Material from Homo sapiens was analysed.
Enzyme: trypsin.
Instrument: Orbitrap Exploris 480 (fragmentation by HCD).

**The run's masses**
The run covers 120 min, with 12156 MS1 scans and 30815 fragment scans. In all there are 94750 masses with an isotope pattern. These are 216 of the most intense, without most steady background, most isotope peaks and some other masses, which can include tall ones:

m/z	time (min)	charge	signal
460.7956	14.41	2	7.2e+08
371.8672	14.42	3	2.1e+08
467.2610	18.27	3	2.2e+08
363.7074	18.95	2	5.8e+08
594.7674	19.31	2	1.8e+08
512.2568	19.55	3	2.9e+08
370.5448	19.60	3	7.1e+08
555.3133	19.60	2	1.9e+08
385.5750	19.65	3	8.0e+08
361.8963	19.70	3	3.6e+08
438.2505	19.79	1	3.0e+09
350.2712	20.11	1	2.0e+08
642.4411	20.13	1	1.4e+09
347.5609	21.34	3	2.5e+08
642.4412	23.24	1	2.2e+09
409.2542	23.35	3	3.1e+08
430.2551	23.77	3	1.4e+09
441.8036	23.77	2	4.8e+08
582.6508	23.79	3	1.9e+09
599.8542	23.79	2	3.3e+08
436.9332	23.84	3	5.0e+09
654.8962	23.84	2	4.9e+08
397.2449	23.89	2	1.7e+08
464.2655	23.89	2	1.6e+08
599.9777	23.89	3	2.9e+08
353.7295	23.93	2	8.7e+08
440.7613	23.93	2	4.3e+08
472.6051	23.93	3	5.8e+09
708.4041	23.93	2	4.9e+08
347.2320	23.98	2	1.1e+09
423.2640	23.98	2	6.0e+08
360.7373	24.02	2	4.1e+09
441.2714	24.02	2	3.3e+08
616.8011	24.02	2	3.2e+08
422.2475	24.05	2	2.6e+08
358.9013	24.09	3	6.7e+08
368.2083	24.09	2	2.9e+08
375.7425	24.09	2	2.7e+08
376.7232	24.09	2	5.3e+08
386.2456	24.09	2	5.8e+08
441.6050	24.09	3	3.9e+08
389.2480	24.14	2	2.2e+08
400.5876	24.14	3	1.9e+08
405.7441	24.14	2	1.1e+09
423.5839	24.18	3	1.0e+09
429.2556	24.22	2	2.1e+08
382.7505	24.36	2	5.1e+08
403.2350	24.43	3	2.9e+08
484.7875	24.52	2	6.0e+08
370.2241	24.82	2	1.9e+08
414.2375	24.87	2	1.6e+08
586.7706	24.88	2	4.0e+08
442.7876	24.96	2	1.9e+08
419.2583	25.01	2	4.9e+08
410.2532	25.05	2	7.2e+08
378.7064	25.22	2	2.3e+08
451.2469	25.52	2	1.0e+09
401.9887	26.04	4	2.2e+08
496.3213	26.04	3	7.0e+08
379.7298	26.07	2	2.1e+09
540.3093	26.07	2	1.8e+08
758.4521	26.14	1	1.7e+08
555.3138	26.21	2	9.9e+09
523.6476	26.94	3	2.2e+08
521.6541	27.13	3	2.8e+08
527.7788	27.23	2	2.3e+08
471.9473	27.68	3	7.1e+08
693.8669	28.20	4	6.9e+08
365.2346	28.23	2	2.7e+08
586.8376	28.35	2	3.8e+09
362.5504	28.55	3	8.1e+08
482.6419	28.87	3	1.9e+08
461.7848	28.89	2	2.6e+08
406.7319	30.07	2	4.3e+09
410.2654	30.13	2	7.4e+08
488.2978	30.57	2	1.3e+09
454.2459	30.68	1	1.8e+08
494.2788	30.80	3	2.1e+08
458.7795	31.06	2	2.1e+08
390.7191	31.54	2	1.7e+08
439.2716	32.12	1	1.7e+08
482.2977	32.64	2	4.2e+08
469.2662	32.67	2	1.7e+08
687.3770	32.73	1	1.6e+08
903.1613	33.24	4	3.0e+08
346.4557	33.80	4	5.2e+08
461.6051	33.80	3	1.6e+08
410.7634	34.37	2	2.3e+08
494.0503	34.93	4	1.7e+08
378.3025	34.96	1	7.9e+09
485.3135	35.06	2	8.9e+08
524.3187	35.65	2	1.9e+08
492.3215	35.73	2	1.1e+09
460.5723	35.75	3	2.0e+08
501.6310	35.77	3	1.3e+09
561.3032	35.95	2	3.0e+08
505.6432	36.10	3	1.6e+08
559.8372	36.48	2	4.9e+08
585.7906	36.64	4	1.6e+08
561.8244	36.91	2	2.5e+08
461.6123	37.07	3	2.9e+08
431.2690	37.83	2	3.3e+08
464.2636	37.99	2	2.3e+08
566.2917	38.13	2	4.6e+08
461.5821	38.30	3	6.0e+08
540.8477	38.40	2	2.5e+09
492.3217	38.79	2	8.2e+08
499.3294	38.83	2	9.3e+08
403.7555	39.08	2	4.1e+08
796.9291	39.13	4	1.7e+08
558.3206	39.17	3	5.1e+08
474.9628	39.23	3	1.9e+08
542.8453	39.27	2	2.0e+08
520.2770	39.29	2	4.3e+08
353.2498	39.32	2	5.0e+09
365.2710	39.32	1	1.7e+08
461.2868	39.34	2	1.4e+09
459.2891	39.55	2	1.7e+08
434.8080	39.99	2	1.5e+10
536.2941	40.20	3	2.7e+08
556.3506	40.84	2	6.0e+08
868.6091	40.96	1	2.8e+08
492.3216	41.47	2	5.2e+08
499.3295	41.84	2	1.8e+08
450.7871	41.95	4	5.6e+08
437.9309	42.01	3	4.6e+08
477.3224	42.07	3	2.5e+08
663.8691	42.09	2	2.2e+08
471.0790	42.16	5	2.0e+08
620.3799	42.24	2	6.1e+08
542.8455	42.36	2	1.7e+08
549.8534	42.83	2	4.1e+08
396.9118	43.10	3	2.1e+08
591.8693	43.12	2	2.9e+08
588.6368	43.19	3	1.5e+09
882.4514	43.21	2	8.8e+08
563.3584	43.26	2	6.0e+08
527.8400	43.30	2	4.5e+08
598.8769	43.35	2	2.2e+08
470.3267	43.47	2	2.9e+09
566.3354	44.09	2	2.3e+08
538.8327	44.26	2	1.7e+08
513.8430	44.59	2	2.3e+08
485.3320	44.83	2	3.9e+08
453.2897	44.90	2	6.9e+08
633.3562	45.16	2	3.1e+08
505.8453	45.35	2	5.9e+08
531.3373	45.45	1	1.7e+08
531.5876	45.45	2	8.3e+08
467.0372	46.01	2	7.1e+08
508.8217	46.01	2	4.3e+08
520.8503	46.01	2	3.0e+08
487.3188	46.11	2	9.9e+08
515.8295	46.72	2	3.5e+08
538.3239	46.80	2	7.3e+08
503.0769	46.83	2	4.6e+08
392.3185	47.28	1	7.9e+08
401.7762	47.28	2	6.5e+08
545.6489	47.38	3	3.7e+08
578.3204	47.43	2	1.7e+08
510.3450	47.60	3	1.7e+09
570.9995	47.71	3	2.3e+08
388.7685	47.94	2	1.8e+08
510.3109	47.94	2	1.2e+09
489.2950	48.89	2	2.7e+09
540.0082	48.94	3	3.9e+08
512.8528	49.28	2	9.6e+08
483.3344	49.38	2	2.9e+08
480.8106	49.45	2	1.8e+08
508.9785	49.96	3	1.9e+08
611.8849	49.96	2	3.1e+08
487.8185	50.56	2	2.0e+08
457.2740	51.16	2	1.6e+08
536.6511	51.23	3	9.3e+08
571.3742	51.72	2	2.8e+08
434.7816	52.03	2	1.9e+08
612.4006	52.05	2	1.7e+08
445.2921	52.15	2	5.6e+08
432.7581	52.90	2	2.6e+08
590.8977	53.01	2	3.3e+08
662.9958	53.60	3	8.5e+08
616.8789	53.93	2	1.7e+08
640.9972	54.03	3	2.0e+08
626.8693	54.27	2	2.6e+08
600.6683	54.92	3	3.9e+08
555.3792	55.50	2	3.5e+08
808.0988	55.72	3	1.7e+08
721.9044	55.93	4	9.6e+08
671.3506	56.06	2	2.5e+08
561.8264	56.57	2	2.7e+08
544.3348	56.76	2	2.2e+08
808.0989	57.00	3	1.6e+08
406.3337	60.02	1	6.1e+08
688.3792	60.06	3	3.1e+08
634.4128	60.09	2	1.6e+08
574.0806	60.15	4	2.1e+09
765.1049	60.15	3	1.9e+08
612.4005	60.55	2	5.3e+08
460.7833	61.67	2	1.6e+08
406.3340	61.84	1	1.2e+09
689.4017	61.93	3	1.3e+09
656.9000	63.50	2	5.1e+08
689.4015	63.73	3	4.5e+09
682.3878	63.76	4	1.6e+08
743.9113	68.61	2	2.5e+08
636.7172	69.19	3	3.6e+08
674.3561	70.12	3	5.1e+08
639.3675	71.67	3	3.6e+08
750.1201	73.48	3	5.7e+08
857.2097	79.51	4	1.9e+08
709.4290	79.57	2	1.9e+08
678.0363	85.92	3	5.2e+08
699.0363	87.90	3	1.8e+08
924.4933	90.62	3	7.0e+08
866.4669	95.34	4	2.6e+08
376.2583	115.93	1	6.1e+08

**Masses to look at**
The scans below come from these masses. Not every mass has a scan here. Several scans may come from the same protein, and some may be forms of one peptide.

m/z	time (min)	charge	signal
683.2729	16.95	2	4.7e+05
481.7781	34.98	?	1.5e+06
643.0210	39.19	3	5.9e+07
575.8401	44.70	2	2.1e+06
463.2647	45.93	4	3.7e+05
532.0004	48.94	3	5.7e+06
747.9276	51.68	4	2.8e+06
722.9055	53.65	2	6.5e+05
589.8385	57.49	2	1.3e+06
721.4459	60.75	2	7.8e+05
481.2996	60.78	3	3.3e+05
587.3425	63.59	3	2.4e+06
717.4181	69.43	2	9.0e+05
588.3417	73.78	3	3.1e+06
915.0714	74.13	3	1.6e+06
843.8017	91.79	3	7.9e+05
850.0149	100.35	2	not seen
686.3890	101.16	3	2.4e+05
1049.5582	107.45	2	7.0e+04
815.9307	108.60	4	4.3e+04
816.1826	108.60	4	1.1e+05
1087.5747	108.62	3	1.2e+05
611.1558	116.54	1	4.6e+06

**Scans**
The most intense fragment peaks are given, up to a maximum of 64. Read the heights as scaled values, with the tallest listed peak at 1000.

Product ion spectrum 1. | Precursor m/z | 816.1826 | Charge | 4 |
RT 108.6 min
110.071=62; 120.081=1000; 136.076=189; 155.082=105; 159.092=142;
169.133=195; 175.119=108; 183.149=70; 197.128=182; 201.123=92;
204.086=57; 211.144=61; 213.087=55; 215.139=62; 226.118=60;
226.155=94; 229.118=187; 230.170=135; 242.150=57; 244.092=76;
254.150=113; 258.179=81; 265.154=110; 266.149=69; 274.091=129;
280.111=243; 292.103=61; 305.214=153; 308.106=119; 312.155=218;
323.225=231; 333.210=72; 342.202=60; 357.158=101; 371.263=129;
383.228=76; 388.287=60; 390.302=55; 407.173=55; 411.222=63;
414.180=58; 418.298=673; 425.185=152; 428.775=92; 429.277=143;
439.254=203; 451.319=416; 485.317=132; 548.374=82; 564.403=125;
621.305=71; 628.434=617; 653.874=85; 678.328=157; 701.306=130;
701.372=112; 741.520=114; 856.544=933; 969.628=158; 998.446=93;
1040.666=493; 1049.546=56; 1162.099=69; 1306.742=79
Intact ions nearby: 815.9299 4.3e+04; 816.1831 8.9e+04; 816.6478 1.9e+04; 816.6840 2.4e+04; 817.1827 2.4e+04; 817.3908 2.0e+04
Leading candidate: [TMTpro]-LPIIDLAPVDVGGTDQEFGVEIGPVC[Carbamidomethyl]FV picked at isotope +1 [probable, 90%]
From: Collagen alpha-2(V) chain (COL5A2, P05997)
Fragment assignments:
- 120.081: imm(F)
- 155.082: internal GP
- 169.133: internal PV-CO
- 183.149: internal PI-CO
- 197.128: internal PV
- 201.123: internal ID-CO
- 211.144: internal PI
- 229.118: internal ID
- 244.092: internal DQ
- 254.150: internal GPV
- 265.154: y2
- 280.111: internal C[Carbamidomethyl]F-CO
- 305.214: tag ion
- 308.106: internal C[Carbamidomethyl]F
- 312.155: internal PVD
- 342.202: internal IID
- 357.158: internal PVC[Carbamidomethyl]
- 390.302: a1
- 407.173: y3-H2O
- 411.222: internal PVDV
- 414.180: internal GPVC[Carbamidomethyl]
- 418.298: b1
- 425.185: y3
- 439.254: internal PIID
- 621.305: y5
- 628.434: b3
- 678.328: y6
- 741.520: b4
- 856.544: b5
- 969.628: b6
- 1040.666: b7

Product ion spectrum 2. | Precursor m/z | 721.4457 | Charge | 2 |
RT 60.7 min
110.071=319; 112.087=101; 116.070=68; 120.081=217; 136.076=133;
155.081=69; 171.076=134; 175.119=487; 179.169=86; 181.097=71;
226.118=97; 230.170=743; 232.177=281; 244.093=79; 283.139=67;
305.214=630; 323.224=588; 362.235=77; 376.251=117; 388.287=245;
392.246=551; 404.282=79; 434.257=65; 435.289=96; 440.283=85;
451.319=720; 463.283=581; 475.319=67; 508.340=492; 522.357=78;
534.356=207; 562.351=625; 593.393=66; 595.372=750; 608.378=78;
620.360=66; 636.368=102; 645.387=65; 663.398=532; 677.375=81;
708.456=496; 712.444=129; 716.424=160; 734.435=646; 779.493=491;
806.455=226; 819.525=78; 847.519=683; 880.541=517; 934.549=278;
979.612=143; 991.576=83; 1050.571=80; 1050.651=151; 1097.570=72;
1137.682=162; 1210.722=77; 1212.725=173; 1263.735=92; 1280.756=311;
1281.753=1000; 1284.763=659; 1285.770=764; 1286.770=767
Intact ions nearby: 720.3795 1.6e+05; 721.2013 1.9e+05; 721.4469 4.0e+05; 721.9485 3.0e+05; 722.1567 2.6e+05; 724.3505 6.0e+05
Leading candidate: [TMTpro]-SLASAISGK[TMTpro] [probable, 85%]; alternatively [TMTpro]-SALSAISGK[TMTpro] [outside chance, 15%]
Two adjacent residues could be the other way round.
From: Tubulin monoglutamylase TTLL4 (TTLL4, Q14679)
Fragment assignments for the leading candidate:
- 305.214: tag ion
- 392.246: b1
- 451.319: y1
- 508.340: y2
- 595.372: y3
- 645.387: b4-H2O
- 663.398: b4
- 708.456: y4
- 712.444: p-H2O++
- 716.424: b5-H2O
- 734.435: b5
- 779.493: y5
- 819.525: a6
- 847.519: b6
- 934.549: b7
- 991.576: b8
- 1050.651: y8

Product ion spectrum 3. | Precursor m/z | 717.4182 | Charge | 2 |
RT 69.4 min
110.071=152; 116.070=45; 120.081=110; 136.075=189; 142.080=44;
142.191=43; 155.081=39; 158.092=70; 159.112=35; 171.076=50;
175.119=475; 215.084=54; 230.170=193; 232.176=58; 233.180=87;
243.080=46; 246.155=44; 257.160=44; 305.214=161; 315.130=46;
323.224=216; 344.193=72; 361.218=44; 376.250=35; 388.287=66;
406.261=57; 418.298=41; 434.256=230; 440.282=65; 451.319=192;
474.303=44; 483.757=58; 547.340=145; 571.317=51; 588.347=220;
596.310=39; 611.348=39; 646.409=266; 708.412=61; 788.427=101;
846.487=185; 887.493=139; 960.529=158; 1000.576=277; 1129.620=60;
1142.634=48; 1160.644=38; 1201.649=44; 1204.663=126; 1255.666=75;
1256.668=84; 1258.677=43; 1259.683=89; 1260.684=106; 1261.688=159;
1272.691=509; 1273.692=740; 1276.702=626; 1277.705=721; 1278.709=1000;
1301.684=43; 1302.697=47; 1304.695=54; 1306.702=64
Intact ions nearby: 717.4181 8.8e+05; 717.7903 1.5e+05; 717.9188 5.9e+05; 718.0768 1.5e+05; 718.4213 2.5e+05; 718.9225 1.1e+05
Leading candidate: [TMTpro]-ELVAENLSVR [secure, 99%]
From: Cdc42-interacting protein 4 (TRIP10, Q15642)
Fragment assignments:
- 158.092: y1-NH3
- 175.119: y1
- 257.160: y2-NH3
- 305.214: tag ion
- 315.130: internal AEN
- 344.193: y3-NH3
- 361.218: y3
- 406.261: a1
- 434.256: b1
- 474.303: y4
- 547.340: b2
- 571.317: y5-NH3
- 588.347: y5
- 646.409: b3
- 708.412: p-H2O++
- 788.427: y7
- 846.487: b5
- 887.493: y8
- 960.529: b6
- 1000.576: y9
- 1142.634: b8-H2O
- 1160.644: b8

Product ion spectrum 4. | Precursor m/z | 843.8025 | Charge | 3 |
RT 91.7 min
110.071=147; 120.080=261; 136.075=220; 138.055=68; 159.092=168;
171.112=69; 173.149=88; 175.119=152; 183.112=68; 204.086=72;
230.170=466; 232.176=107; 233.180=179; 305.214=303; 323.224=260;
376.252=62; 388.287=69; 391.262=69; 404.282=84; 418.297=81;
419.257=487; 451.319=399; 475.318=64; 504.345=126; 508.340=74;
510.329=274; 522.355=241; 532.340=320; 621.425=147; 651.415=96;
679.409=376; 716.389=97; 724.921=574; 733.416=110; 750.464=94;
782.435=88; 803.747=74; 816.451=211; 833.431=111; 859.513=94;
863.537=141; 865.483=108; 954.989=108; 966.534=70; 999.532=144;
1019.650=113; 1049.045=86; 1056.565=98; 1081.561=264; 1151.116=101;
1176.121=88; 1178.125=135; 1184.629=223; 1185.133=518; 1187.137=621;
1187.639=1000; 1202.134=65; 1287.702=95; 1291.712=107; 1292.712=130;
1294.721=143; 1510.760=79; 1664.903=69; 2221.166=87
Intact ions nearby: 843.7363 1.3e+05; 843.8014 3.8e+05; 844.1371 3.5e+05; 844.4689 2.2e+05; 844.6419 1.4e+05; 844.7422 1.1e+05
Leading candidate: [TMTpro]-NIFWTDSNLDRIEVAK[TMTpro] [secure, 99%]
From: Nidogen-1 (NID1, P14543)
Fragment assignments:
- 120.080: imm(F)
- 159.092: imm(W)
- 171.112: internal VA
- 305.214: tag ion
- 391.262: a1
- 419.257: b1
- 451.319: y1
- 504.345: a2
- 510.329: y6++
- 522.355: y2
- 532.340: b2
- 621.425: y3
- 651.415: a3
- 679.409: b3
- 724.921: y10++
- 750.464: y4
- 782.435: y11++
- 865.483: b4
- 954.989: b13++
- 966.534: b5
- 999.532: y14++
- 1019.650: y6
- 1081.561: b6
- 1664.903: y12

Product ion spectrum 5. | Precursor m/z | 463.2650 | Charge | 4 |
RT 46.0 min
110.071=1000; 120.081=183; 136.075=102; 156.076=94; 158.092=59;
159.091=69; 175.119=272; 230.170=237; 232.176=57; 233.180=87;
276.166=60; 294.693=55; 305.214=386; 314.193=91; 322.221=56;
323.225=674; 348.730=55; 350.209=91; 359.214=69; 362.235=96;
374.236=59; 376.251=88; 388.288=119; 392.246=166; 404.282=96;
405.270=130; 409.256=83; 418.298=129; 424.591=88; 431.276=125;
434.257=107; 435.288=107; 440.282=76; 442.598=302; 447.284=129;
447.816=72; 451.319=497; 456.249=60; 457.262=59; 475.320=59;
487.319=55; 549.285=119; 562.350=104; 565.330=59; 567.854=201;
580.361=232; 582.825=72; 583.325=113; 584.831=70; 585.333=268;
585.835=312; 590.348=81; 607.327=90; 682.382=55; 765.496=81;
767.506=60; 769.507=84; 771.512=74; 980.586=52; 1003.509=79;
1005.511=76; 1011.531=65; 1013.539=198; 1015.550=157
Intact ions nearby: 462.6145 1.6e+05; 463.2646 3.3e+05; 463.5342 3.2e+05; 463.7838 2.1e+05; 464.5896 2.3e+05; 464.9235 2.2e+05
Leading candidate: unidentified

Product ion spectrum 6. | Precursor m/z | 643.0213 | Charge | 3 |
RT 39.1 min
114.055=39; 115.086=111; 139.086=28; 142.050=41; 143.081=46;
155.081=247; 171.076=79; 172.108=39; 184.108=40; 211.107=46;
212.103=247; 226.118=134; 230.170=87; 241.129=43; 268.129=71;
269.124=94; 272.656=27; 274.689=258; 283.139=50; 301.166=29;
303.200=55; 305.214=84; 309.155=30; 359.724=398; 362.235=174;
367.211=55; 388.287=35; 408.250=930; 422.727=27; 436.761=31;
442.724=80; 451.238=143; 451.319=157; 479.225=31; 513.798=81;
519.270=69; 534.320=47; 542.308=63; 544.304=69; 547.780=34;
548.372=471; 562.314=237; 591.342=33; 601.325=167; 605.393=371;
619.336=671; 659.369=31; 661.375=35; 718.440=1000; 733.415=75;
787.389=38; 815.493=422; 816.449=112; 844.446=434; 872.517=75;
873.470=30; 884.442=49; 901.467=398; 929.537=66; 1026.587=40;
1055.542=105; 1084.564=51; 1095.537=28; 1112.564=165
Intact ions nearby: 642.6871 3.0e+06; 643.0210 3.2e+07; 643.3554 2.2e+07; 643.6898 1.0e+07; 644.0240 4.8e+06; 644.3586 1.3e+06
Leading candidate: no reliable match

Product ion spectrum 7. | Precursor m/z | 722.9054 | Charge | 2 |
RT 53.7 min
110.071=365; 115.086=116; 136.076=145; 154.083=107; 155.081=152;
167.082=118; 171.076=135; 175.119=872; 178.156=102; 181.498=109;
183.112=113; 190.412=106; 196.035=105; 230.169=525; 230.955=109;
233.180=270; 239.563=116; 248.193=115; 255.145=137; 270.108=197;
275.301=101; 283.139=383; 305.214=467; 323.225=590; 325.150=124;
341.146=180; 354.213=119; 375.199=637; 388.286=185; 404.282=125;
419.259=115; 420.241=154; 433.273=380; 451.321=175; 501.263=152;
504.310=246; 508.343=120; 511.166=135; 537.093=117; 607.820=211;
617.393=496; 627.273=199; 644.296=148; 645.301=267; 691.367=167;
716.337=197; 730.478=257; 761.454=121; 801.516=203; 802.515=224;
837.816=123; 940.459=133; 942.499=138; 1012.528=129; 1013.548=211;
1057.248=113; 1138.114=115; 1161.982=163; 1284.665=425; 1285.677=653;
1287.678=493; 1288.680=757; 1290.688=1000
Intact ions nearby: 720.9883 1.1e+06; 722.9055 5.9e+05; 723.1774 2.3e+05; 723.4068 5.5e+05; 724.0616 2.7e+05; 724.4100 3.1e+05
Leading candidate: [TMTpro]-QALIAPGDAER [secure, 99%]
From: Talin-2 (TLN2, Q9Y4G6)
Fragment assignments:
- 175.119: y1
- 270.108: internal PGD
- 305.214: tag ion
- 341.146: internal APGD
- 375.199: y3
- 433.273: b1
- 504.310: b2
- 617.393: b3
- 627.273: y6-NH3
- 644.296: y6
- 730.478: b4
- 801.516: b5

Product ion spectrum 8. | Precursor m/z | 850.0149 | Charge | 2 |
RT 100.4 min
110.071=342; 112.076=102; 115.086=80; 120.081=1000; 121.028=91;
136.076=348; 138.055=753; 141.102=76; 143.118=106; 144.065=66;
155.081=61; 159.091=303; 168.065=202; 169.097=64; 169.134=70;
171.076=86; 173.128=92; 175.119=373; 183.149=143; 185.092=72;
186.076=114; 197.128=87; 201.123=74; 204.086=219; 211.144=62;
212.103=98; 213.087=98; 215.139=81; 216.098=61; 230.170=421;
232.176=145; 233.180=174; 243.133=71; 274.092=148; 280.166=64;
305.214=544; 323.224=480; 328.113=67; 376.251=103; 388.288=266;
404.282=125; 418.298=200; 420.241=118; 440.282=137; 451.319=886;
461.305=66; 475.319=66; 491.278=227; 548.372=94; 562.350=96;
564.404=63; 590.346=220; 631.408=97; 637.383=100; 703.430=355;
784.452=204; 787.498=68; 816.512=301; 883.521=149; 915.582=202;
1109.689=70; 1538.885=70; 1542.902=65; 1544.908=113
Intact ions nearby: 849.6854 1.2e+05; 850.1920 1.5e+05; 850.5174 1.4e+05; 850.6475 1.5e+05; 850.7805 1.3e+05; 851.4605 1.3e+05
Leading candidate: [TMTpro]-DAVLLVFAN[Deamidated]K[TMTpro] [secure, 98%]
From: ADP-ribosylation factor 1 (ARF1, P84077) (or a close relative)
Fragment assignments:
- 120.081: imm(F)
- 305.214: tag ion
- 420.241: b1
- 451.319: y1
- 491.278: b2
- 562.350: a3
- 590.346: b3
- 637.383: y3
- 703.430: b4
- 784.452: y4
- 816.512: b5
- 883.521: y5
- 915.582: b6
- 1109.689: y7

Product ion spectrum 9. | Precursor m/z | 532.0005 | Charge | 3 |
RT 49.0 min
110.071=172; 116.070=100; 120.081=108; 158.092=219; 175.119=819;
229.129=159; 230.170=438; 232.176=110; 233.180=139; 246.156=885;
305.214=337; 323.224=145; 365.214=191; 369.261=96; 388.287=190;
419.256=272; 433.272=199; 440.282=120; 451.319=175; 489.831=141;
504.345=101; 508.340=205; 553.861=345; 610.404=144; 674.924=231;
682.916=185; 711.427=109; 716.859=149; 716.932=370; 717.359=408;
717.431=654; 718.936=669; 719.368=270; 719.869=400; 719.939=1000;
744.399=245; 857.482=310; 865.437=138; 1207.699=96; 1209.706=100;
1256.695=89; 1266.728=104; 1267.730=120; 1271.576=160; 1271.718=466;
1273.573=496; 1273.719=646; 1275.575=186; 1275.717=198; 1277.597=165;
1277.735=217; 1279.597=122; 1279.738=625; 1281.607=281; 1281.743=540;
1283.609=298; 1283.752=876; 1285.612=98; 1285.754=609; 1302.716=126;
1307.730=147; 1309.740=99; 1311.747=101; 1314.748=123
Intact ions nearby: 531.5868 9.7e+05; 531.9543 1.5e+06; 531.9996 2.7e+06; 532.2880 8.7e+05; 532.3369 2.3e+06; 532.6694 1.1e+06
Leading candidate: [TMTpro]-K[TMTpro]LGAQLEAR [secure, 99%]
From: Guanylate-binding protein 2 (GBP2, P32456)
Fragment assignments:
- 158.092: y1-NH3
- 175.119: y1
- 229.129: y2-NH3
- 246.156: y2
- 305.214: tag ion
- 369.261: b1++
- 489.831: b4++
- 553.861: b5++
- 610.404: b6++
- 674.924: b7++
- 744.399: y7
- 857.482: y8

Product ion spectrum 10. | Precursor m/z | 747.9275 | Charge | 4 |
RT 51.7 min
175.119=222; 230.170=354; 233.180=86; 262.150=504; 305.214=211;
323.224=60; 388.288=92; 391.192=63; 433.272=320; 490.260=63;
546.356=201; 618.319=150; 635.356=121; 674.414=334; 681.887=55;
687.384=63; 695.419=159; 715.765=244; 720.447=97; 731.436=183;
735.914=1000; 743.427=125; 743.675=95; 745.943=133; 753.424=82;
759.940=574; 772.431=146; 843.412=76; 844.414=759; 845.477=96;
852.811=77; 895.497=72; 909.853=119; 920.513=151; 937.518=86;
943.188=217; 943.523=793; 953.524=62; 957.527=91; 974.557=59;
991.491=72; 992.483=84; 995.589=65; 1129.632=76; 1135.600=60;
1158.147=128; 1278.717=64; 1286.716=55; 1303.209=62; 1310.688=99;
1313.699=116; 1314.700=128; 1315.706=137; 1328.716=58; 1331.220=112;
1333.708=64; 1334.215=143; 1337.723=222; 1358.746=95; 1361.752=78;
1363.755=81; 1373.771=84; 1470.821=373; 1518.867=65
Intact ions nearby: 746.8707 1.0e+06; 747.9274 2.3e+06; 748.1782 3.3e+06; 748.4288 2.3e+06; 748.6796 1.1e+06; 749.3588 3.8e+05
Leading candidate: [TMTpro]-QLQGPEK[TMTpro]EPPK[TMTpro]PEQVESR [secure, 99%]
From: Perilipin-3 (PLIN3, O60664)
Fragment assignments:
- 175.119: y1
- 262.150: y2
- 305.214: tag ion
- 391.192: y3
- 433.272: b1
- 490.260: y4
- 546.356: b2
- 618.319: y5
- 674.414: b3
- 687.384: y9++
- 695.419: b7++
- 715.765: b11+++
- 731.436: b4
- 735.914: y10++
- 743.427: p-H2O++++
- 743.675: p-NH3++++
- 753.424: y14+++
- 759.940: b8++
- 772.431: y15+++
- 844.414: y7
- 852.811: y17+++
- 909.853: b16+++
- 957.527: b6
- 1129.632: y14++
- 1158.147: y15++
- 1278.717: y17++
- 1373.771: y9
- 1470.821: y10
- 1518.867: b8

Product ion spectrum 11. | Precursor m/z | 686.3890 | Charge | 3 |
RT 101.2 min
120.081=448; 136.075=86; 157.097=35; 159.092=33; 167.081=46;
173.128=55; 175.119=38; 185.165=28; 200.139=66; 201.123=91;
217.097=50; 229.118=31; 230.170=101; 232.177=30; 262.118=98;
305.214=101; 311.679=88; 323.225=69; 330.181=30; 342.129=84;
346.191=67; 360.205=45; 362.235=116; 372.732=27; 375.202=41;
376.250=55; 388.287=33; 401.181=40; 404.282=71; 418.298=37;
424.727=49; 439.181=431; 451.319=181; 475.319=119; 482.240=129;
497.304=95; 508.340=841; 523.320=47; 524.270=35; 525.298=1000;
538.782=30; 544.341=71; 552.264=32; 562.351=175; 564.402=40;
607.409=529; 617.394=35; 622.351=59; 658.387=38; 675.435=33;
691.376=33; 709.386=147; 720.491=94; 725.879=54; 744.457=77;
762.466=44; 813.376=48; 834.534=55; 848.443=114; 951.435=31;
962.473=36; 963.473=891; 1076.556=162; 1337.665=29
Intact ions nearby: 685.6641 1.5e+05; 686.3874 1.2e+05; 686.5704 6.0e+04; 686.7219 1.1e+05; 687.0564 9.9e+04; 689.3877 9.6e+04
Leading candidate: [TMTpro]-GYPPEDIFNLVGK[TMTpro] [secure, 99%]
From: N-acetylneuraminate-9-phosphate synthase (NANS, Q9NR45)
Fragment assignments:
- 120.081: imm(F)
- 136.075: imm(Y)
- 157.097: internal VG
- 201.123: internal DI-CO
- 229.118: internal DI
- 262.118: internal FN
- 305.214: tag ion
- 342.129: internal PED
- 362.235: b1
- 375.202: internal IFN
- 439.181: internal PPED
- 451.319: y1
- 497.304: a2
- 508.340: y2
- 525.298: b2
- 552.264: internal PPEDI
- 607.409: y3
- 622.351: b3
- 720.491: y4
- 834.534: y5
- 848.443: b5
- 963.473: b6
- 1076.556: b7
- 1337.665: b9

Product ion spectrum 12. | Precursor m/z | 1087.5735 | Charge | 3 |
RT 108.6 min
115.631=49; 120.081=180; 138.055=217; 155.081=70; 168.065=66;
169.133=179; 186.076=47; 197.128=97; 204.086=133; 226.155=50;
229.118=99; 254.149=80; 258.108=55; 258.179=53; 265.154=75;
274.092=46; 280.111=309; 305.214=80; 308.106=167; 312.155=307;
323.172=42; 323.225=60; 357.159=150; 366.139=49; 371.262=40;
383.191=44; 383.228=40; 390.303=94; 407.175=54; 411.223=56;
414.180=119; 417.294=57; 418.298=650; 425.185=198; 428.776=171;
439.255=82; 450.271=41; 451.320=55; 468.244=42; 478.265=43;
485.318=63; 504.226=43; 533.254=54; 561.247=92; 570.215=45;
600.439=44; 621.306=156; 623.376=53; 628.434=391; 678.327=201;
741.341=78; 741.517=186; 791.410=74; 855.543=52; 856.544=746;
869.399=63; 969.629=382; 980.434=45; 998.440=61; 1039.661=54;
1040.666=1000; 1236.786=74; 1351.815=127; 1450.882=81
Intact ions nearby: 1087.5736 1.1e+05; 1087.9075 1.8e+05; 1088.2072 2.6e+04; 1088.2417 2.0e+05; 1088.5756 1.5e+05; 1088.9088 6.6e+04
Leading candidate: [TMTpro]-LPIIDLAPVDVGGTDQEFGVEIGPVC[Carbamidomethyl]FV [secure, 99%]
From: Collagen alpha-2(V) chain (COL5A2, P05997)
Fragment assignments:
- 120.081: imm(F)
- 155.081: internal GP
- 169.133: internal PV-CO
- 197.128: internal PV
- 229.118: internal ID
- 254.149: internal GPV
- 258.108: internal QE
- 265.154: y2
- 280.111: internal C[Carbamidomethyl]F-CO
- 305.214: tag ion
- 308.106: internal C[Carbamidomethyl]F
- 312.155: internal PVD
- 357.159: internal PVC[Carbamidomethyl]
- 383.191: internal APVD
- 390.303: a1
- 407.175: y3-H2O
- 411.223: internal PVDV
- 414.180: internal GPVC[Carbamidomethyl]
- 418.298: b1
- 425.185: y3
- 439.255: internal PIID
- 468.244: internal PVDVG
- 504.226: internal PVC[Carbamidomethyl]F
- 600.439: a3
- 621.306: y5
- 623.376: internal PIIDLA
- 628.434: b3
- 678.327: y6
- 741.517: b4
- 791.410: y7
- 856.544: b5
- 969.629: b6
- 1040.666: b7
- 1236.786: b9
- 1351.815: b10
- 1450.882: b11

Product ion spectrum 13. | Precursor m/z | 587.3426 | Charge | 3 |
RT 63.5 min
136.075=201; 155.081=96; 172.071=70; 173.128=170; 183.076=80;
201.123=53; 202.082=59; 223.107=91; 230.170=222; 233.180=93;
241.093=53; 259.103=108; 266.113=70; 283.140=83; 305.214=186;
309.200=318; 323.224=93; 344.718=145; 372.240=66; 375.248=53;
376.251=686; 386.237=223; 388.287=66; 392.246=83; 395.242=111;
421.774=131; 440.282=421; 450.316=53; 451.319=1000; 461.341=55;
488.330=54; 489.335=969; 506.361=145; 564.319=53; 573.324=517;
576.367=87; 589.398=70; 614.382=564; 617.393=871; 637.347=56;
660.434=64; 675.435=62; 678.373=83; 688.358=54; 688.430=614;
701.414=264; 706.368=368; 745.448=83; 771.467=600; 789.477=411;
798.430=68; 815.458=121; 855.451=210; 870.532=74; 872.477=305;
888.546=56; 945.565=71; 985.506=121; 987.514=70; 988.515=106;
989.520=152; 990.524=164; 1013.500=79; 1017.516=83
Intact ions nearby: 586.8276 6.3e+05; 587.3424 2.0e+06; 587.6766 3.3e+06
Leading candidate: [TMTpro]-ALQATVGNSYK[TMTpro] [secure, 99%]
From: Lysosome-associated membrane glycoprotein 1 (LAMP1, P11279)
Fragment assignments:
- 136.075: imm(Y)
- 172.071: internal GN
- 173.128: internal TV-CO
- 201.123: internal TV
- 202.082: internal NS
- 241.093: internal GNS-H2O
- 259.103: internal GNS
- 305.214: tag ion
- 376.251: b1
- 451.319: y1
- 461.341: a2
- 489.335: b2
- 589.398: a3
- 614.382: y2
- 617.393: b3
- 660.434: a4
- 688.430: b4
- 701.414: y3
- 771.467: b5-H2O
- 789.477: b5
- 798.430: y4-NH3
- 815.458: y4
- 855.451: y5-NH3
- 870.532: b6-H2O
- 872.477: y5
- 888.546: b6
- 945.565: b7

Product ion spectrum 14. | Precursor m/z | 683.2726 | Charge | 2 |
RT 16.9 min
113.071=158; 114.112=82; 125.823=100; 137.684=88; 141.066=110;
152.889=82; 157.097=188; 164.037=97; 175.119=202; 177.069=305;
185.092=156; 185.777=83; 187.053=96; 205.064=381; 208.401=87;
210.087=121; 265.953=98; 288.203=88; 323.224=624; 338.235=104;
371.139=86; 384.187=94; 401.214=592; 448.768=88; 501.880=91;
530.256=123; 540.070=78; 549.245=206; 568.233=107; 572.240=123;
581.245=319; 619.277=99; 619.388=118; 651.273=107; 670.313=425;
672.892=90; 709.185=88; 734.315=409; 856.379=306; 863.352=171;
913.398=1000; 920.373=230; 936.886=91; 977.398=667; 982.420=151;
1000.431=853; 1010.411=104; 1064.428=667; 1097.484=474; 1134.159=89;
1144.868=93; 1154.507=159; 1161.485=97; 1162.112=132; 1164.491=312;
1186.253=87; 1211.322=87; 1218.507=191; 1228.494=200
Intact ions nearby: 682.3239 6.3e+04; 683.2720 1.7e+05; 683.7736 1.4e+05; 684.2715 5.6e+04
Leading candidate: unknown

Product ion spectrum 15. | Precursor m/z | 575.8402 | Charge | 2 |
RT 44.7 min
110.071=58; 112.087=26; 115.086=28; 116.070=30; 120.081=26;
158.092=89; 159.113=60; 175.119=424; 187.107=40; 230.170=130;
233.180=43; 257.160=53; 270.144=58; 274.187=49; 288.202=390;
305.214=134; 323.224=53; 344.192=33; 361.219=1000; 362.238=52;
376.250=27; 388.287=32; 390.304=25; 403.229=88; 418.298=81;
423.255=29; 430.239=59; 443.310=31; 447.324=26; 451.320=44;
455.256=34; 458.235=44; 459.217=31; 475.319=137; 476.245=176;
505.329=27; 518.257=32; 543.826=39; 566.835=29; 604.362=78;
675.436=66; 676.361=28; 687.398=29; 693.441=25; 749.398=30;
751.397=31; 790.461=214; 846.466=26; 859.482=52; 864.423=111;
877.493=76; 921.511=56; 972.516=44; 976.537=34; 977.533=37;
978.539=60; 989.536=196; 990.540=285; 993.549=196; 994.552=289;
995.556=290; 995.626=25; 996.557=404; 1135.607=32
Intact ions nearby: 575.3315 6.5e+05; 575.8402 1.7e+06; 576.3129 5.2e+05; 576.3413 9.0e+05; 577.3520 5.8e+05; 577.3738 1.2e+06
Leading candidate: [TMTpro]-GIVTDSVR [secure, 99%]
From: Nidogen-1 (NID1, P14543)
Fragment assignments:
- 112.087: imm(R-NH3)
- 158.092: y1-NH3
- 175.119: y1
- 257.160: y2-NH3
- 274.187: y2
- 305.214: tag ion
- 344.192: y3-NH3
- 361.219: y3
- 362.238: b1
- 447.324: a2
- 458.235: y4-H2O
- 459.217: y4-NH3
- 475.319: b2
- 476.245: y4
- 566.835: p-H2O++
- 675.436: b4
- 676.361: y6
- 790.461: b5
- 859.482: b6-H2O
- 877.493: b6

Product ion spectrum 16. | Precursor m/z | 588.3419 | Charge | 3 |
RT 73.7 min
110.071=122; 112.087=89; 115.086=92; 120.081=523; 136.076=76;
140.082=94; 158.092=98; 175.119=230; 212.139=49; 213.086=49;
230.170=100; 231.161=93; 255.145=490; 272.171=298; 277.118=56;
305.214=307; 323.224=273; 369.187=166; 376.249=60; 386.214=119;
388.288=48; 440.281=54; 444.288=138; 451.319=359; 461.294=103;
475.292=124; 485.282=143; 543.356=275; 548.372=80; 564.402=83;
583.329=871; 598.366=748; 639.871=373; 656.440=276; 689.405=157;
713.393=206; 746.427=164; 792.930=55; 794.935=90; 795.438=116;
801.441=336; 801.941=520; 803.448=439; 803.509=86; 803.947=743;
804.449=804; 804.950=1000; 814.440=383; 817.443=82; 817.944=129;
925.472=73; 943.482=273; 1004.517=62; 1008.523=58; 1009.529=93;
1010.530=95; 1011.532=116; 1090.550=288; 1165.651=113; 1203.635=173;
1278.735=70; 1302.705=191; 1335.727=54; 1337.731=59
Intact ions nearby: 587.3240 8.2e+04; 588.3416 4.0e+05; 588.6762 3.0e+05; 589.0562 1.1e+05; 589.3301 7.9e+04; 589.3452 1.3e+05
Leading candidate: [TMTpro]-RVLFETDLVNPR [secure, 99%]
From: Nidogen-1 (NID1, P14543)
Fragment assignments:
- 112.087: imm(R-NH3)
- 120.081: imm(F)
- 158.092: y1-NH3
- 175.119: y1
- 231.161: b1++
- 255.145: y2-NH3
- 272.171: y2
- 277.118: internal FE
- 305.214: tag ion
- 369.187: y3-NH3
- 386.214: y3
- 475.292: b5++
- 485.282: y4
- 543.356: b2-NH3
- 583.329: b7++
- 598.366: y5
- 639.871: b8++
- 656.440: b3-NH3
- 689.405: b9++
- 713.393: y6
- 746.427: b10++
- 803.509: b4-NH3
- 814.440: y7
- 925.472: y8-H2O
- 943.482: y8
- 1090.550: y9
- 1165.651: b7
- 1203.635: y10
- 1278.735: b8
- 1302.705: y11

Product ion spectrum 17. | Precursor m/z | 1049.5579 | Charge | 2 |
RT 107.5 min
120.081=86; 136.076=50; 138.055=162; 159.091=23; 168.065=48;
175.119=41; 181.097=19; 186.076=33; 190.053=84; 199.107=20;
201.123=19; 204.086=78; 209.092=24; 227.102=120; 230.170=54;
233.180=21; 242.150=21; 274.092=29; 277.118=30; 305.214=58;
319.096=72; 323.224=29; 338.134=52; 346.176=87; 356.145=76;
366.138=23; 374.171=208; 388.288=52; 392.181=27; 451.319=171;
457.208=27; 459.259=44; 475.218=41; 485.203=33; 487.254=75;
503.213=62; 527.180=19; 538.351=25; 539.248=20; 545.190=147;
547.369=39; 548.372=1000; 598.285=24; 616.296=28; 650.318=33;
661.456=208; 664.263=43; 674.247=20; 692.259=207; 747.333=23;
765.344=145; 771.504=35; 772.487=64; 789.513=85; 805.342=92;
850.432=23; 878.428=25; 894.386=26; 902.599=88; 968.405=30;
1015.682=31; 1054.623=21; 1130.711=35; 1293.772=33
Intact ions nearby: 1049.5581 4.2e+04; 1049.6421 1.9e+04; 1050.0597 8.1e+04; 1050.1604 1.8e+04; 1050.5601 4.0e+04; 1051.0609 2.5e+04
Leading candidate: [Acetyl]-M[Oxidation]EPEFLYDLLQLPK[TMTpro] [secure, 99%]
From: Gamma-parvin (PARVG, Q9HBI0)
Fragment assignments:
- 120.081: imm(F)
- 136.076: imm(Y)
- 190.053: b1
- 199.107: internal EP-CO
- 209.092: internal EP-H2O
- 227.102: internal EP
- 242.150: internal LQ
- 277.118: internal EF
- 305.214: tag ion
- 319.096: b2
- 338.134: internal EPE-H2O
- 356.145: internal EPE
- 374.171: internal PEF
- 392.181: internal LYD
- 451.319: y1
- 487.254: internal PEFL
- 503.213: internal EPEF
- 527.180: b4-H2O
- 539.248: internal FLYD
- 545.190: b4
- 548.372: y2
- 650.318: internal PEFLY
- 661.456: y3
- 664.263: a5
- 674.247: b5-H2O
- 692.259: b5
- 765.344: internal PEFLYD
- 771.504: y4-H2O
- 772.487: y4-NH3
- 789.513: y4
- 805.342: b6
- 902.599: y5
- 968.405: b7
- 1015.682: y6
- 1130.711: y7
- 1293.772: y8

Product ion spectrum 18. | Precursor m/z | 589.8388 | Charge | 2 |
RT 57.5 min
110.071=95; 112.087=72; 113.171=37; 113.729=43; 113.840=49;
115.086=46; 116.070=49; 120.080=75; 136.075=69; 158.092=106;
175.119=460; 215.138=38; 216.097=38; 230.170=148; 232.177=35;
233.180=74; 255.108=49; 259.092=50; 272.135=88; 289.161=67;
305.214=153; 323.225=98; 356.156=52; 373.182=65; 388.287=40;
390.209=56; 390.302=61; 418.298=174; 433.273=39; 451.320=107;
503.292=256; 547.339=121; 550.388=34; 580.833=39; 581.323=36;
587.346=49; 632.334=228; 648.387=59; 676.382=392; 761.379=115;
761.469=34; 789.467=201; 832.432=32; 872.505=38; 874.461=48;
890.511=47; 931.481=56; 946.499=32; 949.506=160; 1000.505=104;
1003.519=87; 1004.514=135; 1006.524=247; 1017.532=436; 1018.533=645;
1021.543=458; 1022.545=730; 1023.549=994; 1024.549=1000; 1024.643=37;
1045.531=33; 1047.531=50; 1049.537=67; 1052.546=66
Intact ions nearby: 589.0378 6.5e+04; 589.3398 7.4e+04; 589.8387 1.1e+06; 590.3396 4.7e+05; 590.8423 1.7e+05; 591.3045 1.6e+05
Leading candidate: [TMTpro]-LEELTNR [secure, 99%]
From: Coiled-coil domain-containing protein 6 (CCDC6, Q16204)
Fragment assignments:
- 112.087: imm(R-NH3)
- 158.092: y1-NH3
- 175.119: y1
- 272.135: y2-NH3
- 289.161: y2
- 305.214: tag ion
- 373.182: y3-NH3
- 390.209: y3
- 390.302: a1
- 418.298: b1
- 503.292: y4
- 547.339: b2
- 580.833: p-H2O++
- 581.323: p-NH3++
- 632.334: y5
- 648.387: a3
- 676.382: b3
- 761.379: y6
- 761.469: a4
- 789.467: b4
- 872.505: b5-H2O
- 890.511: b5

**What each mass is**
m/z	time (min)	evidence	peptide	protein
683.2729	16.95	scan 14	unlabelled	-
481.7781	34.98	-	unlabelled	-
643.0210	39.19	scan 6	unlabelled	-
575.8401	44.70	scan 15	[TMTpro]-GIVTDSVR	NID1
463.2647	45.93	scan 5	unlabelled	-
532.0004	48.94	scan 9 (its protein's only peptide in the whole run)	[TMTpro]-K[TMTpro]LGAQLEAR	GBP2 (rests on one peptide)
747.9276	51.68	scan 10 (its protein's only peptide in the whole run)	[TMTpro]-QLQGPEK[TMTpro]EPPK[TMTpro]PEQVESR	PLIN3 (rests on one peptide)
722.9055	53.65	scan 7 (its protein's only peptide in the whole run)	[TMTpro]-QALIAPGDAER	TLN2 (rests on one peptide)
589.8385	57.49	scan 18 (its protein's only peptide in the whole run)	[TMTpro]-LEELTNR	CCDC6 (rests on one peptide)
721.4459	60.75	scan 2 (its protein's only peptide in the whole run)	[TMTpro]-SLASAISGK[TMTpro]	TTLL4 (rests on one peptide)
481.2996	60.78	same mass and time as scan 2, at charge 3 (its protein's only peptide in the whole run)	[TMTpro]-SLASAISGK[TMTpro]	TTLL4 (rests on one peptide)
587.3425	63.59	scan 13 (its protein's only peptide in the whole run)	[TMTpro]-ALQATVGNSYK[TMTpro]	LAMP1 (rests on one peptide)
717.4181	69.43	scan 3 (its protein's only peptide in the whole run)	[TMTpro]-ELVAENLSVR	TRIP10 (rests on one peptide)
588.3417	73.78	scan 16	[TMTpro]-RVLFETDLVNPR	NID1
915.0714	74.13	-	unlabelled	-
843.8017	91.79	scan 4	[TMTpro]-NIFWTDSNLDRIEVAK[TMTpro]	NID1
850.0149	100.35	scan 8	[TMTpro]-DAVLLVFAN[Deamidated]K[TMTpro]	ARF1 (or a close relative)
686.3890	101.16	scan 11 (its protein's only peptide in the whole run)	[TMTpro]-GYPPEDIFNLVGK[TMTpro]	NANS (rests on one peptide)
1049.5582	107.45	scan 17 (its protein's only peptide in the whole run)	[Acetyl]-M[Oxidation]EPEFLYDLLQLPK[TMTpro]	PARVG (rests on one peptide)
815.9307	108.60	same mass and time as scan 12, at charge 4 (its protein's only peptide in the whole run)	[TMTpro]-LPIIDLAPVDVGGTDQEFGVEIGPVC[Carbamidomethyl]FV	COL5A2 (rests on one peptide)
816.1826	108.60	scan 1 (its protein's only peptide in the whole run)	[TMTpro]-LPIIDLAPVDVGGTDQEFGVEIGPVC[Carbamidomethyl]FV picked at isotope +1	COL5A2 (rests on one peptide)
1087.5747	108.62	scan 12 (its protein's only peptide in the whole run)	[TMTpro]-LPIIDLAPVDVGGTDQEFGVEIGPVC[Carbamidomethyl]FV	COL5A2 (rests on one peptide)
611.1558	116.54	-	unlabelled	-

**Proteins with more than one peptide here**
- Scans 4, 15 and 16: 3 peptides of Nidogen-1 (NID1, P14543). These scans cover residues 1034-1049 and 1056-1075 of its 1247 residues.